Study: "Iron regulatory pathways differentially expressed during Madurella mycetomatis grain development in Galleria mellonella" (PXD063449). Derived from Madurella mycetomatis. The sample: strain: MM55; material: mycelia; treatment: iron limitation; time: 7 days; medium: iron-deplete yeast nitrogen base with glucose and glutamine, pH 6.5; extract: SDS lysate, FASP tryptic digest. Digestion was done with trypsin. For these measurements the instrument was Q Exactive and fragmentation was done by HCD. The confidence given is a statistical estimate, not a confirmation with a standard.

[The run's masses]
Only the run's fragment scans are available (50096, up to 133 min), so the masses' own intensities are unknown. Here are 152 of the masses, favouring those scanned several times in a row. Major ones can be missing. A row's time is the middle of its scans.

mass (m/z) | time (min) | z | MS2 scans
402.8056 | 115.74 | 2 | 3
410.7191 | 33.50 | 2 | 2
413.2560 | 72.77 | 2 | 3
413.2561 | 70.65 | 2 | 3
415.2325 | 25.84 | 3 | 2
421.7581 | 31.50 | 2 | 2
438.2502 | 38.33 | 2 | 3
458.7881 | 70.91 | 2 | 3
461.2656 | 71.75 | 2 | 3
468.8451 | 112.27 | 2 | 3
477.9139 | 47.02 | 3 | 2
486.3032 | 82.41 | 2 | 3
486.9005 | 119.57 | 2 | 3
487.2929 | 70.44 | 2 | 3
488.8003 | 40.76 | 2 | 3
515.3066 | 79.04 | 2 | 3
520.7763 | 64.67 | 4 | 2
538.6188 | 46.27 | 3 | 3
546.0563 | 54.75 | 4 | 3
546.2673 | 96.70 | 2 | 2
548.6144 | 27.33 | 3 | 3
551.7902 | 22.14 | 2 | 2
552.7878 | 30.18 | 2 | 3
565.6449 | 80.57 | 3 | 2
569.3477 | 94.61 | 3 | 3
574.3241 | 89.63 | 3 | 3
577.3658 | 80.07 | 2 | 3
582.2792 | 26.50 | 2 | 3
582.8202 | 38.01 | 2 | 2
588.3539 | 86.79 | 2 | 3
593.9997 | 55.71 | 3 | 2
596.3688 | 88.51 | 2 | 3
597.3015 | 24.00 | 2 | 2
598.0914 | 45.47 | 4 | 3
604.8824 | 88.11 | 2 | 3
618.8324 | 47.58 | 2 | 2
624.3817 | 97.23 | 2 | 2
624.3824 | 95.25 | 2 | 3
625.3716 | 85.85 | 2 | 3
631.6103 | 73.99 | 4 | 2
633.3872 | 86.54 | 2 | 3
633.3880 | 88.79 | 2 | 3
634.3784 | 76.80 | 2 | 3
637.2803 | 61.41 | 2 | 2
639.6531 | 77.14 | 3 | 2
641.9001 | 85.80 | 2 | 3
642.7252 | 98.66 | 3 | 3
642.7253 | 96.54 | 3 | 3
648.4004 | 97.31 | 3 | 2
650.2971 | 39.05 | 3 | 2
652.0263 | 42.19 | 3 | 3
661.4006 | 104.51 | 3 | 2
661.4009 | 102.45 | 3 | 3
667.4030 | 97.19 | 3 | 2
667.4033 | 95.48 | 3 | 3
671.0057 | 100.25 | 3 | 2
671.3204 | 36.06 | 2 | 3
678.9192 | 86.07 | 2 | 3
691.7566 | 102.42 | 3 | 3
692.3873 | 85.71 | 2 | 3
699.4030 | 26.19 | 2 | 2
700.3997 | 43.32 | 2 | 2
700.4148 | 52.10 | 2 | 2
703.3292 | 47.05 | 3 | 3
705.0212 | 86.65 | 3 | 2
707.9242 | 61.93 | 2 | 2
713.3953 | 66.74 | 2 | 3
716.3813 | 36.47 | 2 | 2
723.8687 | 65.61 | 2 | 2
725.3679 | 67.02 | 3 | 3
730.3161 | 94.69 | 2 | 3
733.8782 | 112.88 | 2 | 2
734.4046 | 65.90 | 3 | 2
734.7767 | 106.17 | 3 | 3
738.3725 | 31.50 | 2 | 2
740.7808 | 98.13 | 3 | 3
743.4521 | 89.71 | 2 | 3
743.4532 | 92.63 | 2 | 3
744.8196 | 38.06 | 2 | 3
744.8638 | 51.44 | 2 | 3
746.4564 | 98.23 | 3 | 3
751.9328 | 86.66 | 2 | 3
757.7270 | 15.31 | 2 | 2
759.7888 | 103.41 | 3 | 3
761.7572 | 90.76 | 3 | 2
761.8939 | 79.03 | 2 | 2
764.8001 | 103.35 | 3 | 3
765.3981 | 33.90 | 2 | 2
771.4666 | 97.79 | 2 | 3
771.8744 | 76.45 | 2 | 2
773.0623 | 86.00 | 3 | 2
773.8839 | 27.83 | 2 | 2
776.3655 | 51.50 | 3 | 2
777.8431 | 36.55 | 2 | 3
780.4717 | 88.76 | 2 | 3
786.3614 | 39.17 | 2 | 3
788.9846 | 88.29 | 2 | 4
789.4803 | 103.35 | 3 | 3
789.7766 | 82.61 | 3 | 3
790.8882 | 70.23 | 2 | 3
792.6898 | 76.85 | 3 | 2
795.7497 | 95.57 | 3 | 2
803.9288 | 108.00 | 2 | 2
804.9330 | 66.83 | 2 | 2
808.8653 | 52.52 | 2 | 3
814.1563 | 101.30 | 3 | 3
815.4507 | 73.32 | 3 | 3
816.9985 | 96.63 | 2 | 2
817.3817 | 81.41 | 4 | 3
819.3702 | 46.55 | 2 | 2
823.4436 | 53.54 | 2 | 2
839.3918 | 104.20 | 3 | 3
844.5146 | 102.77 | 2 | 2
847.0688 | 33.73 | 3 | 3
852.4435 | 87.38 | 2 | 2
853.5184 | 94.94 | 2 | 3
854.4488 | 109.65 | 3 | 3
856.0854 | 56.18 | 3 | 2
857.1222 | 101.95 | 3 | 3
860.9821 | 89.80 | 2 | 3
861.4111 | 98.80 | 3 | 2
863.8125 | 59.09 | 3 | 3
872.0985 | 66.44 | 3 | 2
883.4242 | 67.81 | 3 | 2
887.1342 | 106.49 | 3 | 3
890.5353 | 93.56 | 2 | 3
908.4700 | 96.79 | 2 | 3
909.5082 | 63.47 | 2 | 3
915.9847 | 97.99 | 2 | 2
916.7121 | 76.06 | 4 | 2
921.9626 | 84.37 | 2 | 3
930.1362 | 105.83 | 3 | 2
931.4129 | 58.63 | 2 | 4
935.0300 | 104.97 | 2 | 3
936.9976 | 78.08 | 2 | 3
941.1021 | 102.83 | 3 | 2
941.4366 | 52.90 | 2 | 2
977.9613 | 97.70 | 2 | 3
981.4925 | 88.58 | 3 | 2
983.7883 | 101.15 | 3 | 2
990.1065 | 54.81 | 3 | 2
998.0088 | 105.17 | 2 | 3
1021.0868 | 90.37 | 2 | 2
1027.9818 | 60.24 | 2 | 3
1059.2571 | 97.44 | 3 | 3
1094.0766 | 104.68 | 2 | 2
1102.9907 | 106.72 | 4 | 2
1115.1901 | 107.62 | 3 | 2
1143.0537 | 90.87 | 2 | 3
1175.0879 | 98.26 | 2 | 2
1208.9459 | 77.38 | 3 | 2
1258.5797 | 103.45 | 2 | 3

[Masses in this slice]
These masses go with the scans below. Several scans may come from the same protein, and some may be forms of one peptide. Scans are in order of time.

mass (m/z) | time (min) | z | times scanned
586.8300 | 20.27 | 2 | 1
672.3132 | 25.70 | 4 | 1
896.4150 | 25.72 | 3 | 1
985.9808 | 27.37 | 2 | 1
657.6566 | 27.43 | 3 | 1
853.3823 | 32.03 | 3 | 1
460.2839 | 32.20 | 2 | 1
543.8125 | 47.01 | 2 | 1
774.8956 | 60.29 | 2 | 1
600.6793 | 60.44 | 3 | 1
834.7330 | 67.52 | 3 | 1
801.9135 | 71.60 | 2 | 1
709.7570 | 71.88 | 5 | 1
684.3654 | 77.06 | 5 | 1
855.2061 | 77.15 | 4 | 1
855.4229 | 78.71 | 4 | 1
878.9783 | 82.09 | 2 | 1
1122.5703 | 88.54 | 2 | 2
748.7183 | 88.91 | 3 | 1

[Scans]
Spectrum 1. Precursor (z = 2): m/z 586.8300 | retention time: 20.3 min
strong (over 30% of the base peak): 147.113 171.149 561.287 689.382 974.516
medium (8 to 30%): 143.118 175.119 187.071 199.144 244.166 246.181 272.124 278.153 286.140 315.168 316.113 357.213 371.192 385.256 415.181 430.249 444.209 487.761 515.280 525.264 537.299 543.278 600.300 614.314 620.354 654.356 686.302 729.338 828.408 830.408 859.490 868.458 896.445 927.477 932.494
Identified fragments:
y1 +K	147.113
y2 +V	246.181
y5 +GEE	561.287
y6 +K	689.382
y8 +GI	859.490
y8²⁺	430.249
y9 +D	974.516
y9²⁺	487.761
y10²⁺ +V	537.299
b2 +VV	199.144
b4 +DG	371.192
b9	927.477
y3-H2O	357.213
y5-H2O	543.278
a2	171.149
GE internal	187.071
VDG internal	272.124
DGI internal	286.140
KGE internal	315.168
GEE internal	316.113
GEEV internal	415.181
KGEE internal	444.209
Rank 1: VVDGIKGEEVK (99%)

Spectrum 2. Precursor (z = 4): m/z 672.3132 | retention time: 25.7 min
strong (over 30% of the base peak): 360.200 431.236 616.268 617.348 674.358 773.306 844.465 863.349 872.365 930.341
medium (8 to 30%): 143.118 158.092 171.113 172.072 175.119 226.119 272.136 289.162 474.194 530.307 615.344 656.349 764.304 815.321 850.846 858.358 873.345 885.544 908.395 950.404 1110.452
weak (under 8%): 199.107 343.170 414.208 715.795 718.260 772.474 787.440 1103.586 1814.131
Identified fragments:
y1 +R	175.119
y3 +GG	289.162
y4 +A	360.200
y5 +A	431.236
y6 +V	530.307
y8 +GS	674.358
y9 +I	787.440
y10 +G	844.465
b7	616.268
b14²⁺	715.795
b15²⁺ +D	773.306
b17²⁺ +PT	872.365
b19²⁺ +VG	950.404
y1-NH3	158.092
y3-NH3	272.136
y4-NH3	343.170
y5-NH3	414.208
y8-H2O	656.349
b3-NH3	226.119
b15-H2O²⁺	764.304
b17-H2O²⁺	863.349
GI-CO internal	143.118
GI internal	171.113
GN internal	172.072
PT internal	199.107
DRSD internal	474.194
Rank 1: KGGNSGDPDEDRSDDPTVGIGSVAAGGR (90%)

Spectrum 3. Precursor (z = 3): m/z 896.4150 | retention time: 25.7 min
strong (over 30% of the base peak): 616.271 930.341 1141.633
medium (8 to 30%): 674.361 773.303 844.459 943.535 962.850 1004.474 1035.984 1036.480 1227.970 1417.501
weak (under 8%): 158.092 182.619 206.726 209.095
Identified fragments:
y8	674.361
y10 +GI	844.459
y11 +V	943.535
y13 +PT	1141.633
y21²⁺	1035.984
b7	616.271
b15²⁺	773.303
y1-NH3	158.092
y21²⁺ M+1	1036.480
Rank 1: KGGNSGDPDEDRSDDPTVGIGSVAAGGR as its M+1 isotope (60%)

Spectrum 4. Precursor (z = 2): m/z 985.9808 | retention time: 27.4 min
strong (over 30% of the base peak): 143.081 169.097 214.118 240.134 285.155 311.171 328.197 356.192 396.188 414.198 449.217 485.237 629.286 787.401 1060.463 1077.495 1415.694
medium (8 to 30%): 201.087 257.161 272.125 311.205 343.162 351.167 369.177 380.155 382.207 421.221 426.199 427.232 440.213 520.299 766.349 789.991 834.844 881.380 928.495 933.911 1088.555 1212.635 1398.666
Identified fragments:
y6	629.286
y7 +H	766.349
y8 +D	881.380
y10 +PV	1077.495
y14	1415.694
b2 +AA	143.081
b3 +A	214.118
b4 +A	285.155
b5 +A	356.192
b6 +A	427.232
y10-NH3	1060.463
y14-NH3	1398.666
a4	257.161
a5	328.197
PA internal	169.097
AE internal	201.087
PAA internal	240.134
AAE internal	272.125
AAAE internal	343.162
AAEP internal	369.177
PAEQ internal	426.199
PVDH internal	449.217
Rank 1: AAAAAAEPAAVPVDHPAEQAN (99%)

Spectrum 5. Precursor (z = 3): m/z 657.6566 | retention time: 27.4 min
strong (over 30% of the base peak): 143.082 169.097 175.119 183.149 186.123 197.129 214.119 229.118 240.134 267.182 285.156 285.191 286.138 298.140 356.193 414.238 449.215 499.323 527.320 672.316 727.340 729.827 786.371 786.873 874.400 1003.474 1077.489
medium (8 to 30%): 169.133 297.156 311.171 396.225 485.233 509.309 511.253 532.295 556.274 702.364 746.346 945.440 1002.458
The same neutral mass as scan 4, at another charge and at about the same time. The peaks in common include scan 4's b2, b3, b4, b5 and y10.
Identified fragments:
y10	1077.489
b2 +AA	143.082
b3 +A	214.119
b4 +A	285.156
b5 +A	356.193
b7 +AE	556.274
a3	186.123
Rank 1: AAAAAAEPAAVPVDHPAEQAN (90%)

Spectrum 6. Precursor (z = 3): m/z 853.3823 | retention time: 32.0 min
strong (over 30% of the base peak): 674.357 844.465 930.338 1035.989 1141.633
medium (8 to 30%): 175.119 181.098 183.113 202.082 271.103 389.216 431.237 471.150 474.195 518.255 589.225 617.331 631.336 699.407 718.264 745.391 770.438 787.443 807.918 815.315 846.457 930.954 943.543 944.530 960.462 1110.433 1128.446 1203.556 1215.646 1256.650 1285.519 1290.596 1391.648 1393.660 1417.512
Relative to scan 2, the neutral mass is about 128.10 Da lighter. The peaks in common include that scan's y1, y5, y8, y9 and y10.
Identified fragments:
y1 +R	175.119
y5	431.237
y7 +SV	617.331
y8 +G	674.357
y9 +I	787.443
y10 +G	844.465
y13 +PTV	1141.633
y14 +D	1256.650
y17²⁺ +RSD	807.918
y21²⁺	1035.989
b14	1417.512
b6-NH3	471.150
NS internal	202.082
DRSD internal	474.195
Rank 1: GGNSGDPDEDRSDDPTVGIGSVAAGGR (90%)
Another precursor seems to contribute: VTLTSNENTNIEVDR, charge 2, m/z 852.92; its peaks: y3 389.216, y4 518.255, b9 960.462, y10 1203.556, y11 1290.596, y12 1391.648

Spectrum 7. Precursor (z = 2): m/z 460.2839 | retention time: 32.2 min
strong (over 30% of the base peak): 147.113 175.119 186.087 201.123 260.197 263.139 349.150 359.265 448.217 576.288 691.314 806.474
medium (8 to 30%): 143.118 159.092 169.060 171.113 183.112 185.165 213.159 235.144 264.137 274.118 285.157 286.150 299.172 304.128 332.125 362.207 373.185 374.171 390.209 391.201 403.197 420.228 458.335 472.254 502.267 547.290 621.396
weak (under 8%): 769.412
Identified fragments:
y1 +K	147.113
y2 +L	260.197
y3 +V	359.265
y4 +V	458.335
y5 +Y	621.396
y7 +GQ	806.474
b2 +IG	171.113
b3 +Q	299.172
a2	143.118
GQY internal	349.150
YVV internal	362.207
QYV internal	391.201
GQYV internal	448.217
Rank 1: IGQYVVLK (99%)

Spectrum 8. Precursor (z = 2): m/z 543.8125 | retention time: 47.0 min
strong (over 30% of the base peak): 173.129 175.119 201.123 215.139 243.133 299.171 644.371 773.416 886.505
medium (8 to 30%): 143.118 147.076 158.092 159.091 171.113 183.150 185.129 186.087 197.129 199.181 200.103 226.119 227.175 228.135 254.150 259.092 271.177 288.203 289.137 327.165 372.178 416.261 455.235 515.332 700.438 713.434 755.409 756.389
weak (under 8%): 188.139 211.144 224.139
Identified fragments:
y1 +R	175.119
y2 +L	288.203
y3 +Q	416.261
y4 +V	515.332
y5 +E	644.371
y6 +E	773.416
y7 +I	886.505
b2 +SL	201.123
y1-NH3	158.092
y2-NH3	271.177
y6-H2O	755.409
y6-NH3	756.389
a2	173.129
LI-CO internal	199.181
IE-CO internal	215.139
LI internal	227.175
VQ internal	228.135
IE internal	243.133
EE internal	259.092
IEE internal	372.178
Rank 1: SLIEEVQLR (99%)

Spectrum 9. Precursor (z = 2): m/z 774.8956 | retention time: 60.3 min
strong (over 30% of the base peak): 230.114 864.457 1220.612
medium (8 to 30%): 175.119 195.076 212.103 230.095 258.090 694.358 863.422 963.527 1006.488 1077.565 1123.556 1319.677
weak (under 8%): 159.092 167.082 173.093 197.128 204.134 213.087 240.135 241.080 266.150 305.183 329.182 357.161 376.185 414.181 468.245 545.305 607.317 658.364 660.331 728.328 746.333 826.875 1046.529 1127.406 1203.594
Identified fragments:
y1 +R	175.119
y5	607.317
y6 +S	694.358
y8 +GI	864.457
y9 +V	963.527
y10 +C[+57.0215]	1123.556
y11 +P	1220.612
y12 +V	1319.677
b2 +TQ	230.114
b3 +V	329.182
b2-H2O	212.103
b2-NH3	213.087
VP internal	197.128
PC[+57.0215]-CO internal	230.095
PC[+57.0215] internal	258.090
VPC[+57.0215] internal	357.161
PC[+57.0215]VG internal	414.181
Rank 1: TQVPC[+57.0215]VGISFGIDR (99%)

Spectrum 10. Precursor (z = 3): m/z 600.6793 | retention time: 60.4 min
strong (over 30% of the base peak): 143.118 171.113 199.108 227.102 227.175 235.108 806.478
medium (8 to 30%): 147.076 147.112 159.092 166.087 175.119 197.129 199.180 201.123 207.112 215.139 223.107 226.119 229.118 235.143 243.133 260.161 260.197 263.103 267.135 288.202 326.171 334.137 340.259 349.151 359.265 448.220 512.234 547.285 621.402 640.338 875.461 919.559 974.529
Compared with scan 7, this peptide measures about 880.46 Da heavier. Shared peaks include that scan's y1, y2, y3, y5 and y7.
Identified fragments:
y1 +K	147.112
y2 +L	260.197
y3 +V	359.265
y5 +YV	621.402
y7 +GQ	806.478
y8 +I	919.559
b2 +GL	171.113
a2	143.118
PEV internal	326.171
GQY internal	349.151
GQYV internal	448.220
PEVAD internal	512.234
Rank 1: GLAPEVADKIGQYVVLK (90%)

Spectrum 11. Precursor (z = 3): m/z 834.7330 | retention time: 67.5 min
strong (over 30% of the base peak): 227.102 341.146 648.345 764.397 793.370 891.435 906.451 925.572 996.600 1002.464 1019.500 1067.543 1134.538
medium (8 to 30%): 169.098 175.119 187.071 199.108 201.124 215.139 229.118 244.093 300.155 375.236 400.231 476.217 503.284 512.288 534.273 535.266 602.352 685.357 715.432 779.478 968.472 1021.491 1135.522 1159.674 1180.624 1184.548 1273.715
Identified fragments:
y1 +R	175.119
y3 +SL	375.236
y4 +C[+57.0215]	535.266
y5 +L	648.345
y8 +GGE	891.435
y9 +Q	1019.500
y10 +D	1134.538
b7	793.370
b8 +I	906.451
b10 +YD	1184.548
y9-NH3	1002.464
GGE internal	244.093
DLA internal	300.155
Rank 1: YGEDSKLIYDLADQGGELC[+57.0215]SLR (90%)

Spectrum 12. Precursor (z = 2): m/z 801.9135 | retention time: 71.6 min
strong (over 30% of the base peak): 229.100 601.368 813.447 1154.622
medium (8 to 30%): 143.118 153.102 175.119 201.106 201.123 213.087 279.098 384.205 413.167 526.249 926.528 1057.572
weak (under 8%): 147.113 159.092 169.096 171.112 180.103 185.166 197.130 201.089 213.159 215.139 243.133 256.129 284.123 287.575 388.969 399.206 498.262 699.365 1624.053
Identified fragments:
y1 +R	175.119
y5	601.368
y7 +PD	813.447
y8 +I	926.528
y9 +M	1057.572
y10 +P	1154.622
b2 +GL	171.112
y6-NH3	699.365
b2-H2O	153.102
a2	143.118
PM-CO internal	201.106
DP internal	213.087
EI-CO internal	215.139
PM internal	229.100
EI internal	243.133
YD internal	279.098
PDA internal	284.123
PDAE internal	413.167
PDAEI internal	526.249
Rank 1: GLYDPMIPDAEIIR (99%)

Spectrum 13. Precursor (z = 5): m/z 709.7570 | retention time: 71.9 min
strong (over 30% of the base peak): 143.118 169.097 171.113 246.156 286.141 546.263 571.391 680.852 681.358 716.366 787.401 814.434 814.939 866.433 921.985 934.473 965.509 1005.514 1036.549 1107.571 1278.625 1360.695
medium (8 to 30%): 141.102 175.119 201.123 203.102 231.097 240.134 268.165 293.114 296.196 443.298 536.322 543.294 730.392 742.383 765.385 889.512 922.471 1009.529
Identified fragments:
y4	443.298
y5 +K	571.391
y13	1360.695
y13²⁺	680.852
y14²⁺ +V	730.392
y16²⁺ +PA	814.434
y16³⁺	543.294
y19²⁺ +GSA	921.985
b2 +GL	171.113
b3 +D	286.141
a2	143.118
APA internal	240.134
PAV internal	268.165
y13²⁺ M+1	681.358
y16²⁺ M+1	814.939
Rank 1: GLDYYTGVIYEVVTEGSAPAVSAADDSKDKPAKK (60%)

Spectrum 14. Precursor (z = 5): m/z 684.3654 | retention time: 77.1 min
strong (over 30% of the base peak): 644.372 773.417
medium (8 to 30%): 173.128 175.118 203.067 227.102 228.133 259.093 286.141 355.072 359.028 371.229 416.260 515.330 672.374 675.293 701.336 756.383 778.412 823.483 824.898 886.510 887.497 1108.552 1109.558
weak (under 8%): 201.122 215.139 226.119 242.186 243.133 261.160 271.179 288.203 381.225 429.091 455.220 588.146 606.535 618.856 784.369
Identified fragments:
y1 +R	175.118
y2 +L	288.203
y3 +Q	416.260
y4 +V	515.330
y5 +E	644.372
y6 +E	773.417
b2 +LK	242.186
b3 +E	371.229
b6 +MGL	672.374
y2-NH3	271.179
y6-NH3	756.383
SL-CO internal	173.128
SL internal	201.122
DS internal	203.067
EL-CO internal	215.139
PE internal	227.102
VQ internal	228.133
EL internal	243.133
EE internal	259.093
Rank 1: LKEMGLPEDHPLKEGELVSLDSLIEEVQLR as its M+1 isotope (90%)

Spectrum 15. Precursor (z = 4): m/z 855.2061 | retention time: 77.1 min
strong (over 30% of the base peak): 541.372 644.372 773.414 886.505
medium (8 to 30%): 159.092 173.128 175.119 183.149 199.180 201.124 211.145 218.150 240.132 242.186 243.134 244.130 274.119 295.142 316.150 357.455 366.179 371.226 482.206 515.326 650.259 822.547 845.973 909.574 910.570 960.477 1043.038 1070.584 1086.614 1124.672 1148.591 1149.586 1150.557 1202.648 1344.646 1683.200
Identified fragments:
y1 +R	175.119
y4 +VQL	515.326
y5 +E	644.372
y6 +E	773.414
y7 +I	886.505
y9 +SL	1086.614
y21²⁺	1202.648
b2 +LK	242.186
b3 +E	371.226
b10	1150.557
b19-H2O²⁺	1043.038
SL-CO internal	173.128
LP-CO internal	183.149
SL internal	201.124
LP internal	211.145
EL internal	243.134
SLD internal	316.150
Rank 1: LKEMGLPEDHPLKEGELVSLDSLIEEVQLR as its M+1 isotope (90%)

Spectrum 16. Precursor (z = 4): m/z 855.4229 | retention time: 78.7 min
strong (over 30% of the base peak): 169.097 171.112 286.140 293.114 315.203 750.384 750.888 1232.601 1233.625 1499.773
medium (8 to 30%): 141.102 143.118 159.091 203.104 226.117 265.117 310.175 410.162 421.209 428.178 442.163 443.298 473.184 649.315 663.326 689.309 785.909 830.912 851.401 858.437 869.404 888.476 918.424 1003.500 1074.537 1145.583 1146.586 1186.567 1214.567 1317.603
Identified fragments:
y3 +PAK	315.203
y4 +K	443.298
y8	888.476
y9 +D	1003.500
y10 +A	1074.537
y11 +A	1145.583
y12 +S	1232.601
y15 +PAV	1499.773
y15²⁺	750.384
y16²⁺ +A	785.909
b2 +GL	171.112
b3 +D	286.140
b8	869.404
b8-H2O	851.401
a2	143.118
AP-CO internal	141.102
AP internal	169.097
YT internal	265.117
YE internal	293.114
YTGV internal	421.209
YYT internal	428.178
DYY internal	442.163
y15²⁺ M+1	750.888
y11 M+1	1146.586
Rank 1: GLDYYTGVIYEVVTEGSAPAVSAADDSKDKPAK as its M+2 isotope (90%)

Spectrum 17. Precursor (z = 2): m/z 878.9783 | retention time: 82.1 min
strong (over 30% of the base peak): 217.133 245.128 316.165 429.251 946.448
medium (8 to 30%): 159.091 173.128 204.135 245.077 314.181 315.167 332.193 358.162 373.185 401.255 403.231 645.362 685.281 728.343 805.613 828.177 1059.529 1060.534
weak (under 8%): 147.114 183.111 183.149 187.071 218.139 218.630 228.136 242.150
Identified fragments:
y1 +K	147.114
y2 +G	204.135
y3 +Q	332.193
y4 +A	403.231
y6 +EL	645.362
y9 +GED	946.448
y10 +L	1059.529
y3-H2O	314.181
y3-NH3	315.167
PFA internal	316.165
DEL internal	358.162
PFAL internal	429.251
y10 M+1	1060.534
Rank 1: GVPFALILGEDELAQGK (90%)

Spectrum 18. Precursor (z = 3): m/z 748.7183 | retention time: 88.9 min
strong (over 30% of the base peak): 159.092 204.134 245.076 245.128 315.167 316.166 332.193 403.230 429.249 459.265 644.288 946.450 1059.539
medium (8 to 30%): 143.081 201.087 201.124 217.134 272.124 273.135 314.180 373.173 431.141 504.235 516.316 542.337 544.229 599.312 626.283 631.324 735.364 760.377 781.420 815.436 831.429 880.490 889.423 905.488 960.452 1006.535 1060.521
Relative to scan 17, the neutral mass is about 487.19 Da heavier. Shared peaks include scan 17's y2, y3, y4, y9 and y10.
Identified fragments:
y2 +GK	204.134
y3 +Q	332.193
y4 +A	403.230
y5 +L	516.316
y7 +DE	760.377
y8 +E	889.423
y9 +G	946.450
y10 +L	1059.539
b2 +AA	143.081
b3 +E	272.124
b4 +T	373.173
b7 +N[+0.9840]GV	644.288
y3-NH3	315.167
y6-H2O²⁺	314.180
b7-H2O	626.283
AE internal	201.087
PF-CO internal	217.134
ED internal	245.076
PF internal	245.128
PFA internal	316.166
PFAL internal	429.249
GEDE internal	431.141
PFALI internal	542.337
Rank 1: AAETN[+0.9840]GVPFALILGEDELAQGK (90%)

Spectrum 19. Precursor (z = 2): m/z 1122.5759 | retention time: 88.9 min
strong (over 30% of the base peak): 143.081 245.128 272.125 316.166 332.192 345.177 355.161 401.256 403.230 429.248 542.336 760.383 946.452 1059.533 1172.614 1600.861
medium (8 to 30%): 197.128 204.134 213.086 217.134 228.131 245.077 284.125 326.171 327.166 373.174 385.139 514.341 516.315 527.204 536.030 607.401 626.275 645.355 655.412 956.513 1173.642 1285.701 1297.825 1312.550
The same neutral mass as scan 18, at another charge and at about the same time. Recurring here: that scan's b4, y2, y3, y4, y5, y7, y9 and y10.
Identified fragments:
y2 +GK	204.134
y3 +Q	332.192
y4 +A	403.230
y5 +L	516.315
y6 +E	645.355
y7 +D	760.383
y9 +GE	946.452
y10 +L	1059.533
y11 +I	1172.614
y12 +L	1285.701
y15 +PFA	1600.861
b2 +AA	143.081
b3 +E	272.125
b4 +T	373.174
b4-H2O	355.161
b6-H2O	527.204
b7-H2O	626.275
a4	345.177
VP internal	197.128
PF-CO internal	217.134
ED internal	245.077
PF internal	245.128
PFA internal	316.166
PFAL internal	429.248
PFALI internal	542.336
Rank 1: AAETN[+0.9840]GVPFALILGEDELAQGK (90%)

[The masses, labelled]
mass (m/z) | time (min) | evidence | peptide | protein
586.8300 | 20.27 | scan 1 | VVDGIKGEEVK | histidine--tRNA ligase (A0A175WIG8)
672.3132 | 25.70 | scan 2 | KGGNSGDPDEDRSDDPTVGIGSVAAGGR | histidine--tRNA ligase (A0A175WIG8)
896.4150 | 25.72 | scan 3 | KGGNSGDPDEDRSDDPTVGIGSVAAGGR as its M+1 isotope (uncertain) | histidine--tRNA ligase (A0A175WIG8), if the peptide is right
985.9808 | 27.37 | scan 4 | AAAAAAEPAAVPVDHPAEQAN | histidine--tRNA ligase (A0A175WIG8)
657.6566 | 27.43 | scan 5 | AAAAAAEPAAVPVDHPAEQAN | histidine--tRNA ligase (A0A175WIG8)
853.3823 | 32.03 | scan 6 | GGNSGDPDEDRSDDPTVGIGSVAAGGR | histidine--tRNA ligase (A0A175WIG8)
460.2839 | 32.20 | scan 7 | IGQYVVLK | histidine--tRNA ligase (A0A175WIG8)
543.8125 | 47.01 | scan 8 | SLIEEVQLR | histidine--tRNA ligase (A0A175WIG8)
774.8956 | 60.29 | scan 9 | TQVPC[+57.0215]VGISFGIDR | histidine--tRNA ligase (A0A175WIG8)
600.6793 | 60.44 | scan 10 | GLAPEVADKIGQYVVLK | histidine--tRNA ligase (A0A175WIG8)
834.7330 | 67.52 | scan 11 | YGEDSKLIYDLADQGGELC[+57.0215]SLR | histidine--tRNA ligase (A0A175WIG8)
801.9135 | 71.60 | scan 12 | GLYDPMIPDAEIIR | histidine--tRNA ligase (A0A175WIG8)
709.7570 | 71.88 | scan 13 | GLDYYTGVIYEVVTEGSAPAVSAADDSKDKPAKK (uncertain) | histidine--tRNA ligase (A0A175WIG8), if the peptide is right
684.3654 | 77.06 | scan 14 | LKEMGLPEDHPLKEGELVSLDSLIEEVQLR as its M+1 isotope | histidine--tRNA ligase (A0A175WIG8)
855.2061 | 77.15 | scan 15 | LKEMGLPEDHPLKEGELVSLDSLIEEVQLR as its M+1 isotope | histidine--tRNA ligase (A0A175WIG8)
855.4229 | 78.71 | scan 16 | GLDYYTGVIYEVVTEGSAPAVSAADDSKDKPAK as its M+2 isotope | histidine--tRNA ligase (A0A175WIG8)
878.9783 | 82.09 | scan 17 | GVPFALILGEDELAQGK | histidine--tRNA ligase (A0A175WIG8)
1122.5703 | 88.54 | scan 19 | AAETN[+0.9840]GVPFALILGEDELAQGK | histidine--tRNA ligase (A0A175WIG8)
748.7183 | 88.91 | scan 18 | AAETN[+0.9840]GVPFALILGEDELAQGK | histidine--tRNA ligase (A0A175WIG8)

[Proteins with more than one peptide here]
- Scans 1, 2, 4, 5, 6, 7, 8, 9, 10, 11, 12, 14, 15, 16, 17, 18 and 19: 14 peptides of histidine--tRNA ligase (MMYC01_200543, A0A175WIG8). These scans cover residues 57-78, 123-136, 202-218, 271-303, 305-332, 344-357, 425-446, 449-478 and 497-528 of its 528 residues. Scans 3 and 13 may belong here too.